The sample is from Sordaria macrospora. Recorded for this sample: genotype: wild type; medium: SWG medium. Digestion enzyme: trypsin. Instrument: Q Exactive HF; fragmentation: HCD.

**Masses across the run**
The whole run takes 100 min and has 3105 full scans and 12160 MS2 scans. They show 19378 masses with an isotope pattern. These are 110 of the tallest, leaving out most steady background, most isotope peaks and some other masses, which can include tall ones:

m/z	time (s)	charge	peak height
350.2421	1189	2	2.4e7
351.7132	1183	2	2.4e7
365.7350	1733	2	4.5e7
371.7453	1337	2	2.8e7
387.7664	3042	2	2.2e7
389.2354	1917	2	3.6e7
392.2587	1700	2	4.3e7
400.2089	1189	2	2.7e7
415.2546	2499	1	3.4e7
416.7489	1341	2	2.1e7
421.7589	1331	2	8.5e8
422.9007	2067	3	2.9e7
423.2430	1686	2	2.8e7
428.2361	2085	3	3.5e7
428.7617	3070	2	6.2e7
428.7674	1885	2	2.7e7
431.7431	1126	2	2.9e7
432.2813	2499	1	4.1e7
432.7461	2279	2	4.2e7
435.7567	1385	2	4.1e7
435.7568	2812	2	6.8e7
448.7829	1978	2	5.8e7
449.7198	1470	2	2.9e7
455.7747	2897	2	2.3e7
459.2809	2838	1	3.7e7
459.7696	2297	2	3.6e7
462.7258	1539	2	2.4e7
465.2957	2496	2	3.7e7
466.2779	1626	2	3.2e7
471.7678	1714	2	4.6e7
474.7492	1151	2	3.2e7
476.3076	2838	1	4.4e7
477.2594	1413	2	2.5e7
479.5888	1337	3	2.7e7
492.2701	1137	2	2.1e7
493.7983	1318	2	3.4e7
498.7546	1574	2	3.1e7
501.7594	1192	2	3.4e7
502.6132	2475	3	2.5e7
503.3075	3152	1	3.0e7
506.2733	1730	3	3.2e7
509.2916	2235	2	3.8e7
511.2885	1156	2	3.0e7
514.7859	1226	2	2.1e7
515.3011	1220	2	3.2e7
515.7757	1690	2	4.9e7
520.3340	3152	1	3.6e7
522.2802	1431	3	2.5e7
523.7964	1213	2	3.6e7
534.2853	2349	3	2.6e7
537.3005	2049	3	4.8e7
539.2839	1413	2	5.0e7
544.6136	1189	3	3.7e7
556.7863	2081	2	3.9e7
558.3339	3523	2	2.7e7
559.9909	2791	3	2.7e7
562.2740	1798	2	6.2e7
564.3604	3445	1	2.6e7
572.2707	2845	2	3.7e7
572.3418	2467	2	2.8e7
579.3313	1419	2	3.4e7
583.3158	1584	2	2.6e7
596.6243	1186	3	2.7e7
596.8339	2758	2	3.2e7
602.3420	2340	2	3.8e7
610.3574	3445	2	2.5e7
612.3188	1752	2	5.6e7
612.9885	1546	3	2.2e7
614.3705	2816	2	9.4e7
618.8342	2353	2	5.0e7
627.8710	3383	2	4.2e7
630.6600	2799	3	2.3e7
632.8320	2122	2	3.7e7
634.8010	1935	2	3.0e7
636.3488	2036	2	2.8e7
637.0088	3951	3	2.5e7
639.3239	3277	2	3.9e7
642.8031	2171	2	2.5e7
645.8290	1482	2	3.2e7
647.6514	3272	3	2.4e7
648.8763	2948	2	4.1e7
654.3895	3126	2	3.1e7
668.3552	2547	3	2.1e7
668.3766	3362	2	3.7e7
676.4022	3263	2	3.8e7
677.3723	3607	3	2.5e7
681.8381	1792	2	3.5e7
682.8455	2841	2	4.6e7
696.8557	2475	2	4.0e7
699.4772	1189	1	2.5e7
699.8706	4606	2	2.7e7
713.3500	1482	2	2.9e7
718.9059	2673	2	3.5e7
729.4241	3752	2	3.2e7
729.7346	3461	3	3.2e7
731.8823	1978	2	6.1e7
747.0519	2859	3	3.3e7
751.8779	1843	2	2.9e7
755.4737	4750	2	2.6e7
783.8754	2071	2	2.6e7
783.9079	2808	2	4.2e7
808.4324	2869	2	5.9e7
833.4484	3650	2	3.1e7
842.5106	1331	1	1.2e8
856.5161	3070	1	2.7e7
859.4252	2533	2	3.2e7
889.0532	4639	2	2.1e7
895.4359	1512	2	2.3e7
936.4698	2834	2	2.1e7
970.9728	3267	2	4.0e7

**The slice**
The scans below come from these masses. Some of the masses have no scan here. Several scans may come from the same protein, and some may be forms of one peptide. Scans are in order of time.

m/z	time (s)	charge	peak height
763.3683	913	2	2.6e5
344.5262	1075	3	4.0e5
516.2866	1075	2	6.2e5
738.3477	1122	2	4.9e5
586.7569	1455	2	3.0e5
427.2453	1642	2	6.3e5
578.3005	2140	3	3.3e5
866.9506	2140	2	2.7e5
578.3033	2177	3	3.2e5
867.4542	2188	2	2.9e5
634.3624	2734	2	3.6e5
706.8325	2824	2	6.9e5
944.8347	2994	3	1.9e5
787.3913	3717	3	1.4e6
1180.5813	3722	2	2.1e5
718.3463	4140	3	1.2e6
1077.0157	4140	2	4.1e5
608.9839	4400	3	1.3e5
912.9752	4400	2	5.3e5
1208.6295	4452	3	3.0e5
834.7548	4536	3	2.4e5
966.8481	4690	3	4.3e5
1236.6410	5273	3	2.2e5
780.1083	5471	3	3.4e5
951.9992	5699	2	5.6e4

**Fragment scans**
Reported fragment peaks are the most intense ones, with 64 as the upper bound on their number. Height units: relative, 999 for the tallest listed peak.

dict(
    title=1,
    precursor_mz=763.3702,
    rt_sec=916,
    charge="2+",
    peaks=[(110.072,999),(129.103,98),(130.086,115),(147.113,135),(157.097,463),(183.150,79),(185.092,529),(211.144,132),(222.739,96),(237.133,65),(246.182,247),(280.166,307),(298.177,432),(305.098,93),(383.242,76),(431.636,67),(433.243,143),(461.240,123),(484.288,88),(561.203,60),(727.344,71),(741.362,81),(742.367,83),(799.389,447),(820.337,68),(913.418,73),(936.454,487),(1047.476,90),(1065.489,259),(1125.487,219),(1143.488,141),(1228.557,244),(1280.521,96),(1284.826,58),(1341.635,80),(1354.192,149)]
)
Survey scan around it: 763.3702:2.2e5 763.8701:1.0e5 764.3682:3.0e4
Explained peaks:
y1	147.11
y2	246.18
y3	383.24
y4	484.29
y6	742.37
y7	799.39
y8	936.45
y9	1065.49
y10	1228.56
y11	1341.64
b2	185.09
b3	298.18
b4	461.24
b6	727.34
b8	913.42
b10	1143.49
y1-H2O	129.10
y1-NH3	130.09
y9-H2O	1047.48
b3-H2O	280.17
b10-H2O	1125.49
a2	157.10
a4	433.24
internal PL-CO	183.15
internal PL	211.14
internal HV	237.13
imm H	110.07
Peptide call: SPLYEHGEETHVK, confident, 99%

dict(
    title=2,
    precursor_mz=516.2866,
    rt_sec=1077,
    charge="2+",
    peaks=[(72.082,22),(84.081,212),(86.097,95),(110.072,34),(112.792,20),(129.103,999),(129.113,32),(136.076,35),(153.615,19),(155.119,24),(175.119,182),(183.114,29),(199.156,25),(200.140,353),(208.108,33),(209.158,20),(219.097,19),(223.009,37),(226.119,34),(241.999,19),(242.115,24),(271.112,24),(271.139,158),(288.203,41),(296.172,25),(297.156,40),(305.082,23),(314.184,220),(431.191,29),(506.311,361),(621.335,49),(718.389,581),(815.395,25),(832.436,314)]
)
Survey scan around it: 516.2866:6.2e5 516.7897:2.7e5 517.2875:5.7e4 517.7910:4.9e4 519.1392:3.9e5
Explained peaks:
y1	175.12
y2	288.20
y4	506.31
y5	621.34
y6	718.39
y7	832.44
b2	200.14
b3	314.18
b2-NH3	183.11
b3-H2O	296.17
b3-NH3	297.16
internal PDAF	431.19
imm K-NH3	84.08
imm L/I	86.10
imm R	129.11
Peptide call: AKNPDAFLR, confident, 99%

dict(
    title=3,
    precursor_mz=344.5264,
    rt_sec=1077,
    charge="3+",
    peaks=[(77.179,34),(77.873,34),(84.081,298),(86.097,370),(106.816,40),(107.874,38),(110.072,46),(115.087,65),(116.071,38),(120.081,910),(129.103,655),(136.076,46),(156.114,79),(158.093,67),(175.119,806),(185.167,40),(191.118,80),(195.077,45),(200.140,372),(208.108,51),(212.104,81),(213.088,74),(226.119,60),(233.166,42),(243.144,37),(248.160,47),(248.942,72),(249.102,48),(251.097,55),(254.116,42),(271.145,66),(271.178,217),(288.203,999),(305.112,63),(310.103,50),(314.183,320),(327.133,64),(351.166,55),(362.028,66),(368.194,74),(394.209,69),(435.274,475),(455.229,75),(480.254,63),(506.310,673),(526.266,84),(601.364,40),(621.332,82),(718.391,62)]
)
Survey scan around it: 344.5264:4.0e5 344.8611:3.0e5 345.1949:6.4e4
The same neutral mass as scan 2, in a different charge state and at about the same time. Shared peaks include that scan's b2, b3, y1, y2, y4, y5 and y6.
Explained peaks:
y1	175.12
y2	288.20
y3	435.27
y4	506.31
y5	621.33
y6	718.39
b2	200.14
b3	314.18
b5	526.27
y1-NH3	158.09
y2-NH3	271.18
b4-NH3	394.21
internal NP	212.10
internal PD	213.09
internal KN	243.14
internal NPD	327.13
internal KNPD	455.23
imm K-NH3	84.08
imm L/I	86.10
imm F	120.08
Peptide call: AKNPDAFLR, confident, 99%

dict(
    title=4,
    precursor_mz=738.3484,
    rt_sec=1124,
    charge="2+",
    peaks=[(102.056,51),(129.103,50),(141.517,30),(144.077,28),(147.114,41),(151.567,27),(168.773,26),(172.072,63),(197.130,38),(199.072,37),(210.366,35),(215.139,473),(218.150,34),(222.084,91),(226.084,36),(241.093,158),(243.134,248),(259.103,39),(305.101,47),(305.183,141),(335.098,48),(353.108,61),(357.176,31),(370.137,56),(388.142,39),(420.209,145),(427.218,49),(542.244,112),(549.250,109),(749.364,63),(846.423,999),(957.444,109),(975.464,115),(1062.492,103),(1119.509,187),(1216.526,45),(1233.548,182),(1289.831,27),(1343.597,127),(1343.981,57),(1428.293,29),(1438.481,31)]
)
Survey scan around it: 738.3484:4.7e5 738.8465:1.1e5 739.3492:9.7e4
Explained peaks:
y1	147.11
y2	218.15
y3	305.18
y4	420.21
y5	549.25
y7	749.36
y8	846.42
y9	975.46
y10	1062.49
y11	1119.51
y12	1233.55
b2	243.13
b3	357.18
y1-H2O	129.10
y9-H2O	957.44
y12-NH3	1216.53
a2	215.14
internal NG-CO	144.08
internal NG	172.07
internal NGS-H2O	241.09
internal NGS	259.10
internal EPSL	427.22
internal PSLED	542.24
imm E	102.06
Peptide call: LENGSEPSLEDSAK, confident, 99%

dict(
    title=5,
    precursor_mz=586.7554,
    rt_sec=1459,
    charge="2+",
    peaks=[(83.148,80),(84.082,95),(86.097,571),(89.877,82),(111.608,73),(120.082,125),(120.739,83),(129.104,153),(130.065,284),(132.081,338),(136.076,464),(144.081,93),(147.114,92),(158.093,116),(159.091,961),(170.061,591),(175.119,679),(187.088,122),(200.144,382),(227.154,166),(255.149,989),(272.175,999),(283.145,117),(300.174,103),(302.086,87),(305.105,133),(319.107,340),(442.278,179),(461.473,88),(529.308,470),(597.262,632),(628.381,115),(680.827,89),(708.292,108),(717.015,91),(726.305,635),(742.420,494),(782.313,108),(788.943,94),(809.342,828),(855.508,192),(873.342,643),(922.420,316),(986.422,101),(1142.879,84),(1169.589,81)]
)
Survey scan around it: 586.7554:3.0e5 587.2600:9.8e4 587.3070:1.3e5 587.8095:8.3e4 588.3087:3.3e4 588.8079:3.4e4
Explained peaks:
y1	175.12
y5	597.26
y6	726.31
y7	873.34
y8	986.42
b2	300.17
y1-NH3	158.09
y6-H2O	708.29
y7-CH4SO	809.34
a2	272.18
imm L/I	86.10
imm Y	136.08
imm W	159.09
Peptide call: WLM[Oxidation]EGSYDR, confident, 99%

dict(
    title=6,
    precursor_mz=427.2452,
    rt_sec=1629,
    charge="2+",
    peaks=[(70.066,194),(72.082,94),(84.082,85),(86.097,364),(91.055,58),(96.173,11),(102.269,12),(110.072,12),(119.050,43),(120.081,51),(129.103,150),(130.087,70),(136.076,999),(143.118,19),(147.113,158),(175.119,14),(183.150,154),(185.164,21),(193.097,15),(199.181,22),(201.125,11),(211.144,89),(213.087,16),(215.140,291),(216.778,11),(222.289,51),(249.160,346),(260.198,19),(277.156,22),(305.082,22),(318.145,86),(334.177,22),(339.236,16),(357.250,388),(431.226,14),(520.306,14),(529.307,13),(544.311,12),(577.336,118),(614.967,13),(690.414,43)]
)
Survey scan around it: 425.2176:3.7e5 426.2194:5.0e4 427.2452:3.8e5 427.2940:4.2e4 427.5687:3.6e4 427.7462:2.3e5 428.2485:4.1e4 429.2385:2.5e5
Explained peaks:
y1	147.11
y2	260.20
y3	357.25
y5	577.34
y6	690.41
b2	277.16
b3	334.18
y1-H2O	129.10
y1-NH3	130.09
a2	249.16
internal PI-CO	183.15
internal PI	211.14
internal GYP	318.15
imm P	70.07
imm K-NH3	84.08
imm L/I	86.10
imm Y	136.08
Peptide call: YLGYPIK, confident, 99%

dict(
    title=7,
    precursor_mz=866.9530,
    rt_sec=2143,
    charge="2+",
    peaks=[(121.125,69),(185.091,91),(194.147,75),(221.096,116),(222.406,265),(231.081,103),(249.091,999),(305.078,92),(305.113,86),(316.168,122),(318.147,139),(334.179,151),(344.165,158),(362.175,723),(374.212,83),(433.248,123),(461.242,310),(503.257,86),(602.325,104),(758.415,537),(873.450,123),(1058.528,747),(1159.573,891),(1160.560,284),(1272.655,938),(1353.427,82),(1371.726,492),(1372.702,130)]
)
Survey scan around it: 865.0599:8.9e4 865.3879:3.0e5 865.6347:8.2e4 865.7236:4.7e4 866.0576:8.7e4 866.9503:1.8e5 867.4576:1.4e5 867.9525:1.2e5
Explained peaks:
y3	374.21
y4	503.26
y5	602.33
y7	758.42
y8	873.45
y10	1058.53
y11	1159.57
y12	1272.66
y13	1371.73
b2	249.09
b3	362.18
b4	461.24
b2-CH4SO	185.09
b2-H2O	231.08
b3-H2O	344.17
a2	221.10
a3	334.18
a4	433.25
Peptide call: M[Oxidation]TIVLTGQDGVVEQAR, confident, 99%

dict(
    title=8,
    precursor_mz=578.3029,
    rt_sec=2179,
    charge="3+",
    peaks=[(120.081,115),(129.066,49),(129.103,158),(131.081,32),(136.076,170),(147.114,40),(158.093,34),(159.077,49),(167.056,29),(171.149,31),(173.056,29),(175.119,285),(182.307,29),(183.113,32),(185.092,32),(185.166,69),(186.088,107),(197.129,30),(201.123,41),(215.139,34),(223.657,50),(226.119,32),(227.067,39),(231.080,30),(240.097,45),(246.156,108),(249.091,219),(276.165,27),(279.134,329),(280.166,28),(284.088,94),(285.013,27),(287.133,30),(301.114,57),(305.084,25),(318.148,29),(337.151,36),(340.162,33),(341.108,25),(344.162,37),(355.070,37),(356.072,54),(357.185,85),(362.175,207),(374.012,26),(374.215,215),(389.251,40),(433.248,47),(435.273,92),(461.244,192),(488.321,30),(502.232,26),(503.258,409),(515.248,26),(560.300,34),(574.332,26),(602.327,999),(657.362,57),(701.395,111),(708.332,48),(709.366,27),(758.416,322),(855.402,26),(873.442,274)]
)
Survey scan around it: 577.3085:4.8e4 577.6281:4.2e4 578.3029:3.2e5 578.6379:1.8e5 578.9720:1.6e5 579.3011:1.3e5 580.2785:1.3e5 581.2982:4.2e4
Same neutral mass as scan 7, in a different charge state. Shared peaks include that scan's b2, b3, b4, y3, y4, y5, y7 and y8.
Explained peaks:
y1	175.12
y2	246.16
y3	374.22
y4	503.26
y5	602.33
y6	701.40
y7	758.42
y8	873.44
b2	249.09
b3	362.18
b4	461.24
b5	574.33
y1-NH3	158.09
y3-NH3	357.19
b2-CH4SO	185.09
b2-H2O	231.08
b3-H2O	344.16
b6-H2O	657.36
a4	433.25
internal TG-CO	131.08
internal TG	159.08
internal DG	173.06
internal GQ	186.09
internal TI-H2O	197.13
internal TI	215.14
internal TGQ	287.13
internal GQD	301.11
Peptide call: M[Oxidation]TIVLTGQDGVVEQAR, confident, 99%

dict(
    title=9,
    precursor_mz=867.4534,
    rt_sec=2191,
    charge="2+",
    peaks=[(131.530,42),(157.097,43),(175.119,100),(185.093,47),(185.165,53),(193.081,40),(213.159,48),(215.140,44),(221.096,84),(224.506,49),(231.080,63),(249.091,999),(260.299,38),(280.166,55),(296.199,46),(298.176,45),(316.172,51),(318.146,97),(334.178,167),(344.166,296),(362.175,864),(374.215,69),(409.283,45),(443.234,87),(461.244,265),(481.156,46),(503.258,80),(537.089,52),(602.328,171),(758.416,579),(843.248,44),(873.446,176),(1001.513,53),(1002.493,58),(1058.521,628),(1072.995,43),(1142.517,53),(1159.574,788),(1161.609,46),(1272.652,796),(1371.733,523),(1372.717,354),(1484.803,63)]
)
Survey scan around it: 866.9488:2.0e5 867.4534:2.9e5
Explained peaks:
y1	175.12
y3	374.22
y4	503.26
y5	602.33
y7	758.42
y8	873.45
y9	1001.51
y10	1058.52
y11	1159.57
y12	1272.65
y13	1371.73
y14	1484.80
b2	249.09
b3	362.18
b4	461.24
b2-CH4SO	185.09
b2-H2O	231.08
b3-CH4SO	298.18
b3-H2O	344.17
b4-H2O	443.23
a2	221.10
a3	334.18
internal GV	157.10
internal IV-CO	185.17
internal IV	213.16
internal TI	215.14
Peptide call: M[Oxidation]TIVLTGQDGVVEQAR isolated at M+1, confident, 99%

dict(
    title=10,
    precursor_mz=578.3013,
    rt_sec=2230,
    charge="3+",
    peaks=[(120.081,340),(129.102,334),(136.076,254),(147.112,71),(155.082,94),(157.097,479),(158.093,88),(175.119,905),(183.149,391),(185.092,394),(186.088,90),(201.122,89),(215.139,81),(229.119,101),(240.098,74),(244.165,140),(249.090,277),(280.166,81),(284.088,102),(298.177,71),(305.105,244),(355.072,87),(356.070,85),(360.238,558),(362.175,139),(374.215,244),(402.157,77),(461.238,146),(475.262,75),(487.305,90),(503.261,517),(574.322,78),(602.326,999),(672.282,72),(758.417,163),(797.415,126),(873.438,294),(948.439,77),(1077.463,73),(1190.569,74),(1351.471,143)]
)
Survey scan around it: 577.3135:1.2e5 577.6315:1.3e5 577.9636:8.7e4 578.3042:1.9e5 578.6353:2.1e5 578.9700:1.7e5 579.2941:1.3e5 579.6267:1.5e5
Same precursor as scan 8. Recurring here: scan 8's b4, b5, y1, y3, y4, y5, y7 and y8.
Explained peaks:
y1	175.12
y3	374.22
y4	503.26
y5	602.33
y7	758.42
y8	873.44
b2	249.09
b3	362.18
b4	461.24
b5	574.32
y1-NH3	158.09
b2-CH4SO	185.09
b3-CH4SO	298.18
internal GV-CO	129.10
internal GV	157.10
internal GQ	186.09
internal VE-CO	201.12
internal TI	215.14
internal VE	229.12
Peptide call: M[Oxidation]TIVLTGQDGVVEQAR, confident, 99%

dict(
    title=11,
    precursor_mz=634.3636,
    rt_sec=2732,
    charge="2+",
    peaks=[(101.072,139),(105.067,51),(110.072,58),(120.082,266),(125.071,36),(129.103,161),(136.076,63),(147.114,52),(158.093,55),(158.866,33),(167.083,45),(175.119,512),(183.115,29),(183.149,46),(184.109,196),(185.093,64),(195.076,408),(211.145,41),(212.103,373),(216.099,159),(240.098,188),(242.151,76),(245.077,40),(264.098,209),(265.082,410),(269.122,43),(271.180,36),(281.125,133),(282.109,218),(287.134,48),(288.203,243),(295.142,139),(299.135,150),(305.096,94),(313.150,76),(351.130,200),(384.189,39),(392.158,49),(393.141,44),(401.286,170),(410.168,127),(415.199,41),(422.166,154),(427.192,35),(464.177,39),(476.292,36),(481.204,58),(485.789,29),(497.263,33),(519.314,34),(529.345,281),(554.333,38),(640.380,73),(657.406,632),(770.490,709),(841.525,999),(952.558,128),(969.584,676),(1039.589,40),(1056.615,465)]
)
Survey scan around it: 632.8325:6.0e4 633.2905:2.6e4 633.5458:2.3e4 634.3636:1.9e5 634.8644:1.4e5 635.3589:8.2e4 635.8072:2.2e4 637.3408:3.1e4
Explained peaks:
y1	175.12
y2	288.20
y3	401.29
y4	529.35
y5	657.41
y6	770.49
y7	841.53
y8	969.58
y9	1056.62
b2	212.10
b3	299.14
b4	427.19
y1-NH3	158.09
y2-NH3	271.18
y5-NH3	640.38
y8-NH3	952.56
y9-NH3	1039.59
b2-NH3	195.08
b3-H2O	281.13
b3-NH3	282.11
b4-NH3	410.17
b5-NH3	481.20
a2	184.11
internal PS-H2O	167.08
internal PS	185.09
internal SQ	216.10
internal LQ	242.15
internal SQA-H2O	269.12
internal SQA	287.13
internal PSQ-H2O	295.14
internal PSQ	313.15
internal PSQA	384.19
imm Q	101.07
Peptide call: NPSQALQQLLR, confident, 99%

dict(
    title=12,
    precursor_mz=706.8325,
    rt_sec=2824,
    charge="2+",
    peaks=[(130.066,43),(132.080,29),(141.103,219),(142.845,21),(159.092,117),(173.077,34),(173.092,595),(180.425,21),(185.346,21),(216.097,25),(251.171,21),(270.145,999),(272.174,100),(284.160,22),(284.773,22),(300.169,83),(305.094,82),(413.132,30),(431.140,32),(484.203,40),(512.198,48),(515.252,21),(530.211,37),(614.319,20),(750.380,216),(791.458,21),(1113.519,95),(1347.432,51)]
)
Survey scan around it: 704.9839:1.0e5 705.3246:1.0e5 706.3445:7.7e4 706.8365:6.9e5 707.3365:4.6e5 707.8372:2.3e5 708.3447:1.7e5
Explained peaks:
y2	173.09
y3	270.15
b4	431.14
b5	530.21
b4-H2O	413.13
b5-H2O	512.20
internal SQ	216.10
Peptide call: EADDVVDASQLPPG, probable, 90%

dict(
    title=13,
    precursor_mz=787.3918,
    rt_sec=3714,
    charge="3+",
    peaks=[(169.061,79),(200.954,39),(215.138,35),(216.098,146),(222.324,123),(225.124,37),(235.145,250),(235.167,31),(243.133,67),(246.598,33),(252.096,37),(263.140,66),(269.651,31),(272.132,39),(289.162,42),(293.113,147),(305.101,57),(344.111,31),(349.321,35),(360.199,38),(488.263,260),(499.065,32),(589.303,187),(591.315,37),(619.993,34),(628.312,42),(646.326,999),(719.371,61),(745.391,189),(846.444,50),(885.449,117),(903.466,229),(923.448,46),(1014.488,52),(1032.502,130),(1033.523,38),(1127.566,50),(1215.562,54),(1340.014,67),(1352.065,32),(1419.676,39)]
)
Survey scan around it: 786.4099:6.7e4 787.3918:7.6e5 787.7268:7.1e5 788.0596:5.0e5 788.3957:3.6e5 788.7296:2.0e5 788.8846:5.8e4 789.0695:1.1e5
Explained peaks:
y3	289.16
y4	360.20
y6	488.26
y7	589.30
y8	646.33
y9	745.39
y10	846.44
y11	903.47
y12	1032.50
b2	263.14
b5	591.32
b6	719.37
b8	923.45
b10	1215.56
y3-NH3	272.13
y8-H2O	628.31
y11-H2O	885.45
y12-H2O	1014.49
y13-H2O	1127.57
y15-H2O	1419.68
a2	235.15
internal EL-CO	215.14
internal SQ	216.10
internal EL-H2O	225.12
internal EL	243.13
internal YE	293.11
Peptide call: YVSQLQGFYELEGTVGTGAAGGR, confident, 99%

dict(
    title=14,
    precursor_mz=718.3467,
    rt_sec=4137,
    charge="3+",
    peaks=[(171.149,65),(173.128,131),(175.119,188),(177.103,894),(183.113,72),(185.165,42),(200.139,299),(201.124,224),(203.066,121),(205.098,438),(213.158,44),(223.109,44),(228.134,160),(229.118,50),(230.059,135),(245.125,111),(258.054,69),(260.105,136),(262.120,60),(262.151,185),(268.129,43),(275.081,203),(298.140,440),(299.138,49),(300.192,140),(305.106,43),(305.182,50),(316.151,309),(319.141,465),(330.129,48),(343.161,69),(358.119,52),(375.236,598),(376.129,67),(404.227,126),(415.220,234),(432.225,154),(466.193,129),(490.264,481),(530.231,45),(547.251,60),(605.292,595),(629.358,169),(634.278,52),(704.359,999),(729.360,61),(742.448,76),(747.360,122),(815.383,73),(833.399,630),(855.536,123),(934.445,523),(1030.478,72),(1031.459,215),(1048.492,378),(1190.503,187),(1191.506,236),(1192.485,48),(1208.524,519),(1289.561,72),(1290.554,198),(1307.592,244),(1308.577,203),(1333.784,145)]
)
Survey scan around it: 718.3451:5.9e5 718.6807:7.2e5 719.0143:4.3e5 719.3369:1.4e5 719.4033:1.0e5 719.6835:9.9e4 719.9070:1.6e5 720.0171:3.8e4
Explained peaks:
y1	175.12
y2	262.15
y3	375.24
y4	490.26
y5	605.29
y6	704.36
y7	833.40
y8	934.45
y9	1048.49
y10	1208.52
y11	1307.59
b2	205.10
b3	319.14
b4	432.23
b5	547.25
y2-NH3	245.13
y7-H2O	815.38
y9-H2O	1030.48
y9-NH3	1031.46
y10-H2O	1190.50
y10-NH3	1191.51
y11-NH3	1290.55
b5-NH3	530.23
b7-H2O	729.36
a2	177.10
a4	404.23
internal SL-CO	173.13
internal SL-H2O	183.11
internal LV-CO	185.17
internal NI-CO	200.14
internal SL	201.12
internal DS	203.07
internal LV	213.16
internal NI	228.13
internal ID	229.12
internal VC[Carbamidomethyl]	260.11
internal FN	262.12
internal C[Carbamidomethyl]N	275.08
internal IDS-H2O	298.14
internal SLV	300.19
internal IDS	316.15
internal VDD	330.13
internal NID	343.16
internal C[Carbamidomethyl]NT-H2O	358.12
internal C[Carbamidomethyl]NT	376.13
internal DSLV	415.22
Peptide call: GFNIDSLVVC[Carbamidomethyl]NTEVDDLSR, confident, 99%

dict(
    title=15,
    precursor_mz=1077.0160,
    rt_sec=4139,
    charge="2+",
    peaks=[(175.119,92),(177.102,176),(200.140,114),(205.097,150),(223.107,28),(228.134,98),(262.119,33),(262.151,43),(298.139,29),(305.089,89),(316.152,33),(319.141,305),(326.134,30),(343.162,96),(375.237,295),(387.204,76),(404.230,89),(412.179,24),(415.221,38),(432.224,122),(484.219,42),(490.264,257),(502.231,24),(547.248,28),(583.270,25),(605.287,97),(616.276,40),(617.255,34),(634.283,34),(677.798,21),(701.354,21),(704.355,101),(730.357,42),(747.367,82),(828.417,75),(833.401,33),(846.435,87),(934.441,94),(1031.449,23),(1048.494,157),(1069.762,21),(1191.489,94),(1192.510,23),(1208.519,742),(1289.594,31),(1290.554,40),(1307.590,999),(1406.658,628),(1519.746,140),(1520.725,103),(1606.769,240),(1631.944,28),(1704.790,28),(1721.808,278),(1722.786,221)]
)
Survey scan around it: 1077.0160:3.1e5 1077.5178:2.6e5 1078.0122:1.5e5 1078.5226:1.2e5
The same neutral mass as scan 14, at another charge and at about the same time. Recurring here: scan 14's y4, y5, y6, y7, y8, y9, y10 and y11.
Explained peaks:
y1	175.12
y2	262.15
y3	375.24
y4	490.26
y5	605.29
y6	704.36
y7	833.40
y8	934.44
y9	1048.49
y10	1208.52
y11	1307.59
y12	1406.66
y13	1519.75
y14	1606.77
y15	1721.81
b2	205.10
b3	319.14
b4	432.22
b5	547.25
b6	634.28
b7	747.37
b8	846.44
y10-NH3	1191.49
y11-H2O	1289.59
y11-NH3	1290.55
y15-NH3	1704.79
b6-H2O	616.28
b6-NH3	617.26
b8-H2O	828.42
a2	177.10
a4	404.23
internal NI-CO	200.14
internal NI	228.13
internal FN	262.12
internal IDS-H2O	298.14
internal IDS	316.15
internal NID	343.16
internal DSLV	415.22
Peptide call: GFNIDSLVVC[Carbamidomethyl]NTEVDDLSR, confident, 99%

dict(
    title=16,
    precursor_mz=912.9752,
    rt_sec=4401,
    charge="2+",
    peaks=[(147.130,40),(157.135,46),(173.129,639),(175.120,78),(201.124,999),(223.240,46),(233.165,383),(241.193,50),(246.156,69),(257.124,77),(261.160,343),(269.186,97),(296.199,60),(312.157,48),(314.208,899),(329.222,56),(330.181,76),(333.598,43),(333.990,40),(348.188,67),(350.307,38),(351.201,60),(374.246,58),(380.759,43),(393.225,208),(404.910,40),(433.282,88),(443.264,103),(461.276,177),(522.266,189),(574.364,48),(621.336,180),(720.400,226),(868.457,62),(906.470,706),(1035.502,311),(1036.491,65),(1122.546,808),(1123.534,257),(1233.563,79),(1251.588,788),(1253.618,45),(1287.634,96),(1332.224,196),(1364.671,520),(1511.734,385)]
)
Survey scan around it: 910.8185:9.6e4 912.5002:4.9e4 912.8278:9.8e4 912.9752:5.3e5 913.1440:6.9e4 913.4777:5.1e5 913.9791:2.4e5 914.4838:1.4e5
Explained peaks:
y1	175.12
y2	246.16
y3	393.23
y4	522.27
y5	621.34
y6	720.40
y8	906.47
y9	1035.50
y10	1122.55
y11	1251.59
y12	1364.67
y13	1511.73
b2	201.12
b3	314.21
b4	461.28
b5	574.36
y11-H2O	1233.56
b3-H2O	296.20
b4-H2O	443.26
a2	173.13
a4	433.28
internal LF-CO	233.17
internal LF	261.16
internal LLF	374.25
Peptide call: SLLFLESEGEVVEFAR, confident, 99%

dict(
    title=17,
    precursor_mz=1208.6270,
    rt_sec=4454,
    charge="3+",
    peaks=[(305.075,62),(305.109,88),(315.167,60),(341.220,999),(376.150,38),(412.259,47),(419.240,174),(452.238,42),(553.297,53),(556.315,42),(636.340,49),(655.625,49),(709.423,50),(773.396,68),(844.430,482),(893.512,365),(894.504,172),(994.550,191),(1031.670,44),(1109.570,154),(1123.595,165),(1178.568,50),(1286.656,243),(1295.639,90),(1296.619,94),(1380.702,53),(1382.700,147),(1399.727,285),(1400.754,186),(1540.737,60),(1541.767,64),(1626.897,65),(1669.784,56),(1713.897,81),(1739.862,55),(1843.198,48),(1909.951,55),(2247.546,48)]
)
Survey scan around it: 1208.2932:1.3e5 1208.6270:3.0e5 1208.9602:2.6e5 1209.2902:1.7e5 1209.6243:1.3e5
Explained peaks:
y3	341.22
y4	412.26
y7	709.42
y9	893.51
y10	994.55
y11	1123.60
y12	1286.66
y13	1399.73
y15	1626.90
y16	1713.90
b4	419.24
b8	773.40
b9	844.43
b12	1109.57
b13	1295.64
b14	1382.70
b16	1540.74
b18	1739.86
b20	1909.95
y11-H2O 2+	553.30
internal SNI	315.17
Peptide call: HAPLPAADAPPAWSSAQAAVSNILYETPSPSLAPPK isolated at M+1, probable, 95%

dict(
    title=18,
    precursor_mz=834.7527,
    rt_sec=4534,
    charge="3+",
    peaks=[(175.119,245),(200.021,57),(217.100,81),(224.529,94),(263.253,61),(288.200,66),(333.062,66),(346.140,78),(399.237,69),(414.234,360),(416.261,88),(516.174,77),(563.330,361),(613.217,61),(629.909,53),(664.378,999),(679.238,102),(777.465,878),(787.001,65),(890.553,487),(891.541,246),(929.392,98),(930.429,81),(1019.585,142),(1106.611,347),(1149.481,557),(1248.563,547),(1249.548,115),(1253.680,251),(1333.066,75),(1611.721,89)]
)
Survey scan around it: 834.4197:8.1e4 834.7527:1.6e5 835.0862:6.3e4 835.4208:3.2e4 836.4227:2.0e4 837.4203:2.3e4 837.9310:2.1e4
Explained peaks:
y1	175.12
y2	288.20
y3	416.26
y4	563.33
y5	664.38
y6	777.47
y7	890.55
y8	1019.59
y9	1106.61
y10	1253.68
b4	414.23
b8	929.39
b10	1149.48
b11	1248.56
b14	1611.72
y3-NH3	399.24
internal PC[Carbamidomethyl]EE	516.17
internal PC[Carbamidomethyl]EEY	679.24
Peptide call: KGEVPC[Carbamidomethyl]EEYGVFSEILTFQIR isolated at M+1, confident, 99%

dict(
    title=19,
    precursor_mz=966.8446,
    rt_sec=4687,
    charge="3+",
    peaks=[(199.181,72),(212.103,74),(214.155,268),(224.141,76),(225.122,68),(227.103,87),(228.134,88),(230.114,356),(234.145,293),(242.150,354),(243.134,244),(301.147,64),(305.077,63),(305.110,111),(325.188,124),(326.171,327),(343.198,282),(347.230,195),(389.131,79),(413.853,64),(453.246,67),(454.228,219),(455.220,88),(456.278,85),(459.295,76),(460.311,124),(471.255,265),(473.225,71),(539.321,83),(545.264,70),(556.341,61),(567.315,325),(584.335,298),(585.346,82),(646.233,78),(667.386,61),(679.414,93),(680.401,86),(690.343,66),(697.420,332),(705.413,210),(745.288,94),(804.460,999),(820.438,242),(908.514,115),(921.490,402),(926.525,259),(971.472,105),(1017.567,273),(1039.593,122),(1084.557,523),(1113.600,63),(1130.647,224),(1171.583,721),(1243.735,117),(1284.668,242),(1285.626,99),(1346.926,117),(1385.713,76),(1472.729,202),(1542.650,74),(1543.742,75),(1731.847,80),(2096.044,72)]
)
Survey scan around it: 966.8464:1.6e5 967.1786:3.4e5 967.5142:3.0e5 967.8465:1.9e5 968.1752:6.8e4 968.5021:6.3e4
Explained peaks:
y2	234.15
y3	347.23
y4	460.31
y7	705.41
y8	820.44
y9	921.49
y10	1084.56
y11	1171.58
y12	1284.67
y13	1385.71
y14	1472.73
y17	1731.85
b2	242.15
b3	343.20
b4	471.26
b5	584.34
b6	697.42
b8	926.53
b2-H2O	224.14
b2-NH3	225.12
b3-H2O	325.19
b3-NH3	326.17
b4-H2O	453.25
b4-NH3	454.23
b5-NH3	567.32
b6-H2O	679.41
b6-NH3	680.40
b8-H2O	908.51
a2	214.16
a5	556.34
internal TQ-H2O	212.10
internal TQ	230.11
internal LTQI	456.28
Peptide call: QLTQILTQLQTSASTLSYTDSSALLSK, probable, 90%

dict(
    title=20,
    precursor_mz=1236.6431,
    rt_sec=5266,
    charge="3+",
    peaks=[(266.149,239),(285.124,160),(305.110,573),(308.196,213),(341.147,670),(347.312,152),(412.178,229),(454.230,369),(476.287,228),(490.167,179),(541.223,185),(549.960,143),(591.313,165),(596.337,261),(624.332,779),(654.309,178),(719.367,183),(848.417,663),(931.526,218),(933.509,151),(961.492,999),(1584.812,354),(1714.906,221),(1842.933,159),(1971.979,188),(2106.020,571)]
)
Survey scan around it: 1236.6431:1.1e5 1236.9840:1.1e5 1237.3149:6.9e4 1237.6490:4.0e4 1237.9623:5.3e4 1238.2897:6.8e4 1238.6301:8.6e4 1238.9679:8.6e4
Explained peaks: no assignments
Peptide call: unknown

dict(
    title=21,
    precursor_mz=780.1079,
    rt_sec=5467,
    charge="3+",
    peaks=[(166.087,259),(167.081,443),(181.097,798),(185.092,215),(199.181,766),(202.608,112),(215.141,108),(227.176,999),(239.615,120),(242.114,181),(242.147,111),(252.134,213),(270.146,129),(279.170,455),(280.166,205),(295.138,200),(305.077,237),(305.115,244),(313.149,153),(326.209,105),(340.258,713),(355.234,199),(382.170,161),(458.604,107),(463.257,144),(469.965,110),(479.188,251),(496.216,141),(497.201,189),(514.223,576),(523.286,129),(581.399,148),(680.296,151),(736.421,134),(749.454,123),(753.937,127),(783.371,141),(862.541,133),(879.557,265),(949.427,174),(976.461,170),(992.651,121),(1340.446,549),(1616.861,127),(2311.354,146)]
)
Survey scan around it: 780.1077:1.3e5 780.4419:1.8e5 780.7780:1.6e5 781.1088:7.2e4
Explained peaks:
y1	166.09
y2	279.17
y4	463.26
y10	976.46
b2	227.18
b3	340.26
b5	581.40
b8	879.56
b9	992.65
b8-NH3	862.54
a2	199.18
internal PGS	242.11
internal PTA-H2O	252.13
internal PTA	270.15
internal APGS	313.15
internal LLQ	355.23
internal PGSASN	514.22
Peptide call: LLLLQLNALTPTAPGSASNPSLF, probable, 90%

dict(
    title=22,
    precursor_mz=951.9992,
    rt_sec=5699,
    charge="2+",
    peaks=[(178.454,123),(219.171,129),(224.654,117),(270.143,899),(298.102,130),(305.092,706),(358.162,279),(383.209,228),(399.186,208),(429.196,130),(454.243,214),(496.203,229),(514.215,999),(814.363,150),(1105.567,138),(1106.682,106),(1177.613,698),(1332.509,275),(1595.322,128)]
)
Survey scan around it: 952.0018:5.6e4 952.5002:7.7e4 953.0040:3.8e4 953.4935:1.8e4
Explained peaks:
y10	1177.61
b2	270.14
b3	399.19
b4	514.22
b4-H2O	496.20
internal LED	358.16
internal PVW	383.21
internal PVWA	454.24
Peptide call: [Formyl]-QLEDLVPVWAVLDYSK, possible, 40%

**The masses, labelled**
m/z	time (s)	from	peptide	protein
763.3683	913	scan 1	SPLYEHGEETHVK	ACT domain-containing protein (A0A8S8ZRP7)
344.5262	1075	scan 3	AKNPDAFLR	CSN8/PSMD8/EIF3K domain-containing protein (A0A8S9A2V4)
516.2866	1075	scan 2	AKNPDAFLR	CSN8/PSMD8/EIF3K domain-containing protein (A0A8S9A2V4)
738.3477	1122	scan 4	LENGSEPSLEDSAK	ACT domain-containing protein (A0A8S8ZRP7)
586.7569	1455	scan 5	WLM[Oxidation]EGSYDR	CSN8/PSMD8/EIF3K domain-containing protein (A0A8S9A2V4)
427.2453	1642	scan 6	YLGYPIK	CSN8/PSMD8/EIF3K domain-containing protein (A0A8S9A2V4)
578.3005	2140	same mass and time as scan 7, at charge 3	M[Oxidation]TIVLTGQDGVVEQAR	ACT domain-containing protein (A0A8S8ZRP7)
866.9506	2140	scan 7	M[Oxidation]TIVLTGQDGVVEQAR	ACT domain-containing protein (A0A8S8ZRP7)
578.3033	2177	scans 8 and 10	M[Oxidation]TIVLTGQDGVVEQAR	ACT domain-containing protein (A0A8S8ZRP7)
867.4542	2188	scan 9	M[Oxidation]TIVLTGQDGVVEQAR isolated at M+1	ACT domain-containing protein (A0A8S8ZRP7)
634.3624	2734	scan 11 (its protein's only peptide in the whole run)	NPSQALQQLLR	YEATS domain-containing protein (A0A8S8ZX23) (rests on one peptide)
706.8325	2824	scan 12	EADDVVDASQLPPG	ACT domain-containing protein (A0A8S8ZRP7)
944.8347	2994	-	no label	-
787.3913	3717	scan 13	YVSQLQGFYELEGTVGTGAAGGR	CSN8/PSMD8/EIF3K domain-containing protein (A0A8S9A2V4)
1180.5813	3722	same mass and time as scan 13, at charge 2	YVSQLQGFYELEGTVGTGAAGGR	CSN8/PSMD8/EIF3K domain-containing protein (A0A8S9A2V4)
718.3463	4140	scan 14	GFNIDSLVVC[Carbamidomethyl]NTEVDDLSR	ACT domain-containing protein (A0A8S8ZRP7)
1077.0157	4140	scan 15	GFNIDSLVVC[Carbamidomethyl]NTEVDDLSR	ACT domain-containing protein (A0A8S8ZRP7)
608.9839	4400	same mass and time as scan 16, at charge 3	SLLFLESEGEVVEFAR	CSN8/PSMD8/EIF3K domain-containing protein (A0A8S9A2V4)
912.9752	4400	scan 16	SLLFLESEGEVVEFAR	CSN8/PSMD8/EIF3K domain-containing protein (A0A8S9A2V4)
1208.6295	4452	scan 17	HAPLPAADAPPAWSSAQAAVSNILYETPSPSLAPPK isolated at M+1	ACT domain-containing protein (A0A8S8ZRP7)
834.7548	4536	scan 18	KGEVPC[Carbamidomethyl]EEYGVFSEILTFQIR isolated at M+1	CSN8/PSMD8/EIF3K domain-containing protein (A0A8S9A2V4)
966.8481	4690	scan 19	QLTQILTQLQTSASTLSYTDSSALLSK	CSN8/PSMD8/EIF3K domain-containing protein (A0A8S9A2V4)
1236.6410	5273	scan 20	no label	-
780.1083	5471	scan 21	LLLLQLNALTPTAPGSASNPSLF	CSN8/PSMD8/EIF3K domain-containing protein (A0A8S9A2V4)
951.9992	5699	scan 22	[Formyl]-QLEDLVPVWAVLDYSK (only a guess)	ACT domain-containing protein (A0A8S8ZRP7), if the peptide is right

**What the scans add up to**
- Scans 1, 4, 7, 8, 9, 10, 12, 14, 15 and 17: 6 peptides of ACT domain-containing protein (SMACR_02388, A0A8S8ZRP7). These scans cover residues 44-79, 105-139, 200-213 and 292-318 of its 318 residues. Scan 22 may belong here too.
- Scans 2, 3, 5, 6, 13, 16, 18, 19 and 21: 8 peptides of CSN8/PSMD8/EIF3K domain-containing protein (SMACR_03534, A0A8S9A2V4). These scans cover residues 5-31, 34-56, 73-104, 157-163, 167-175, 182-202 and 223-238 of its 288 residues.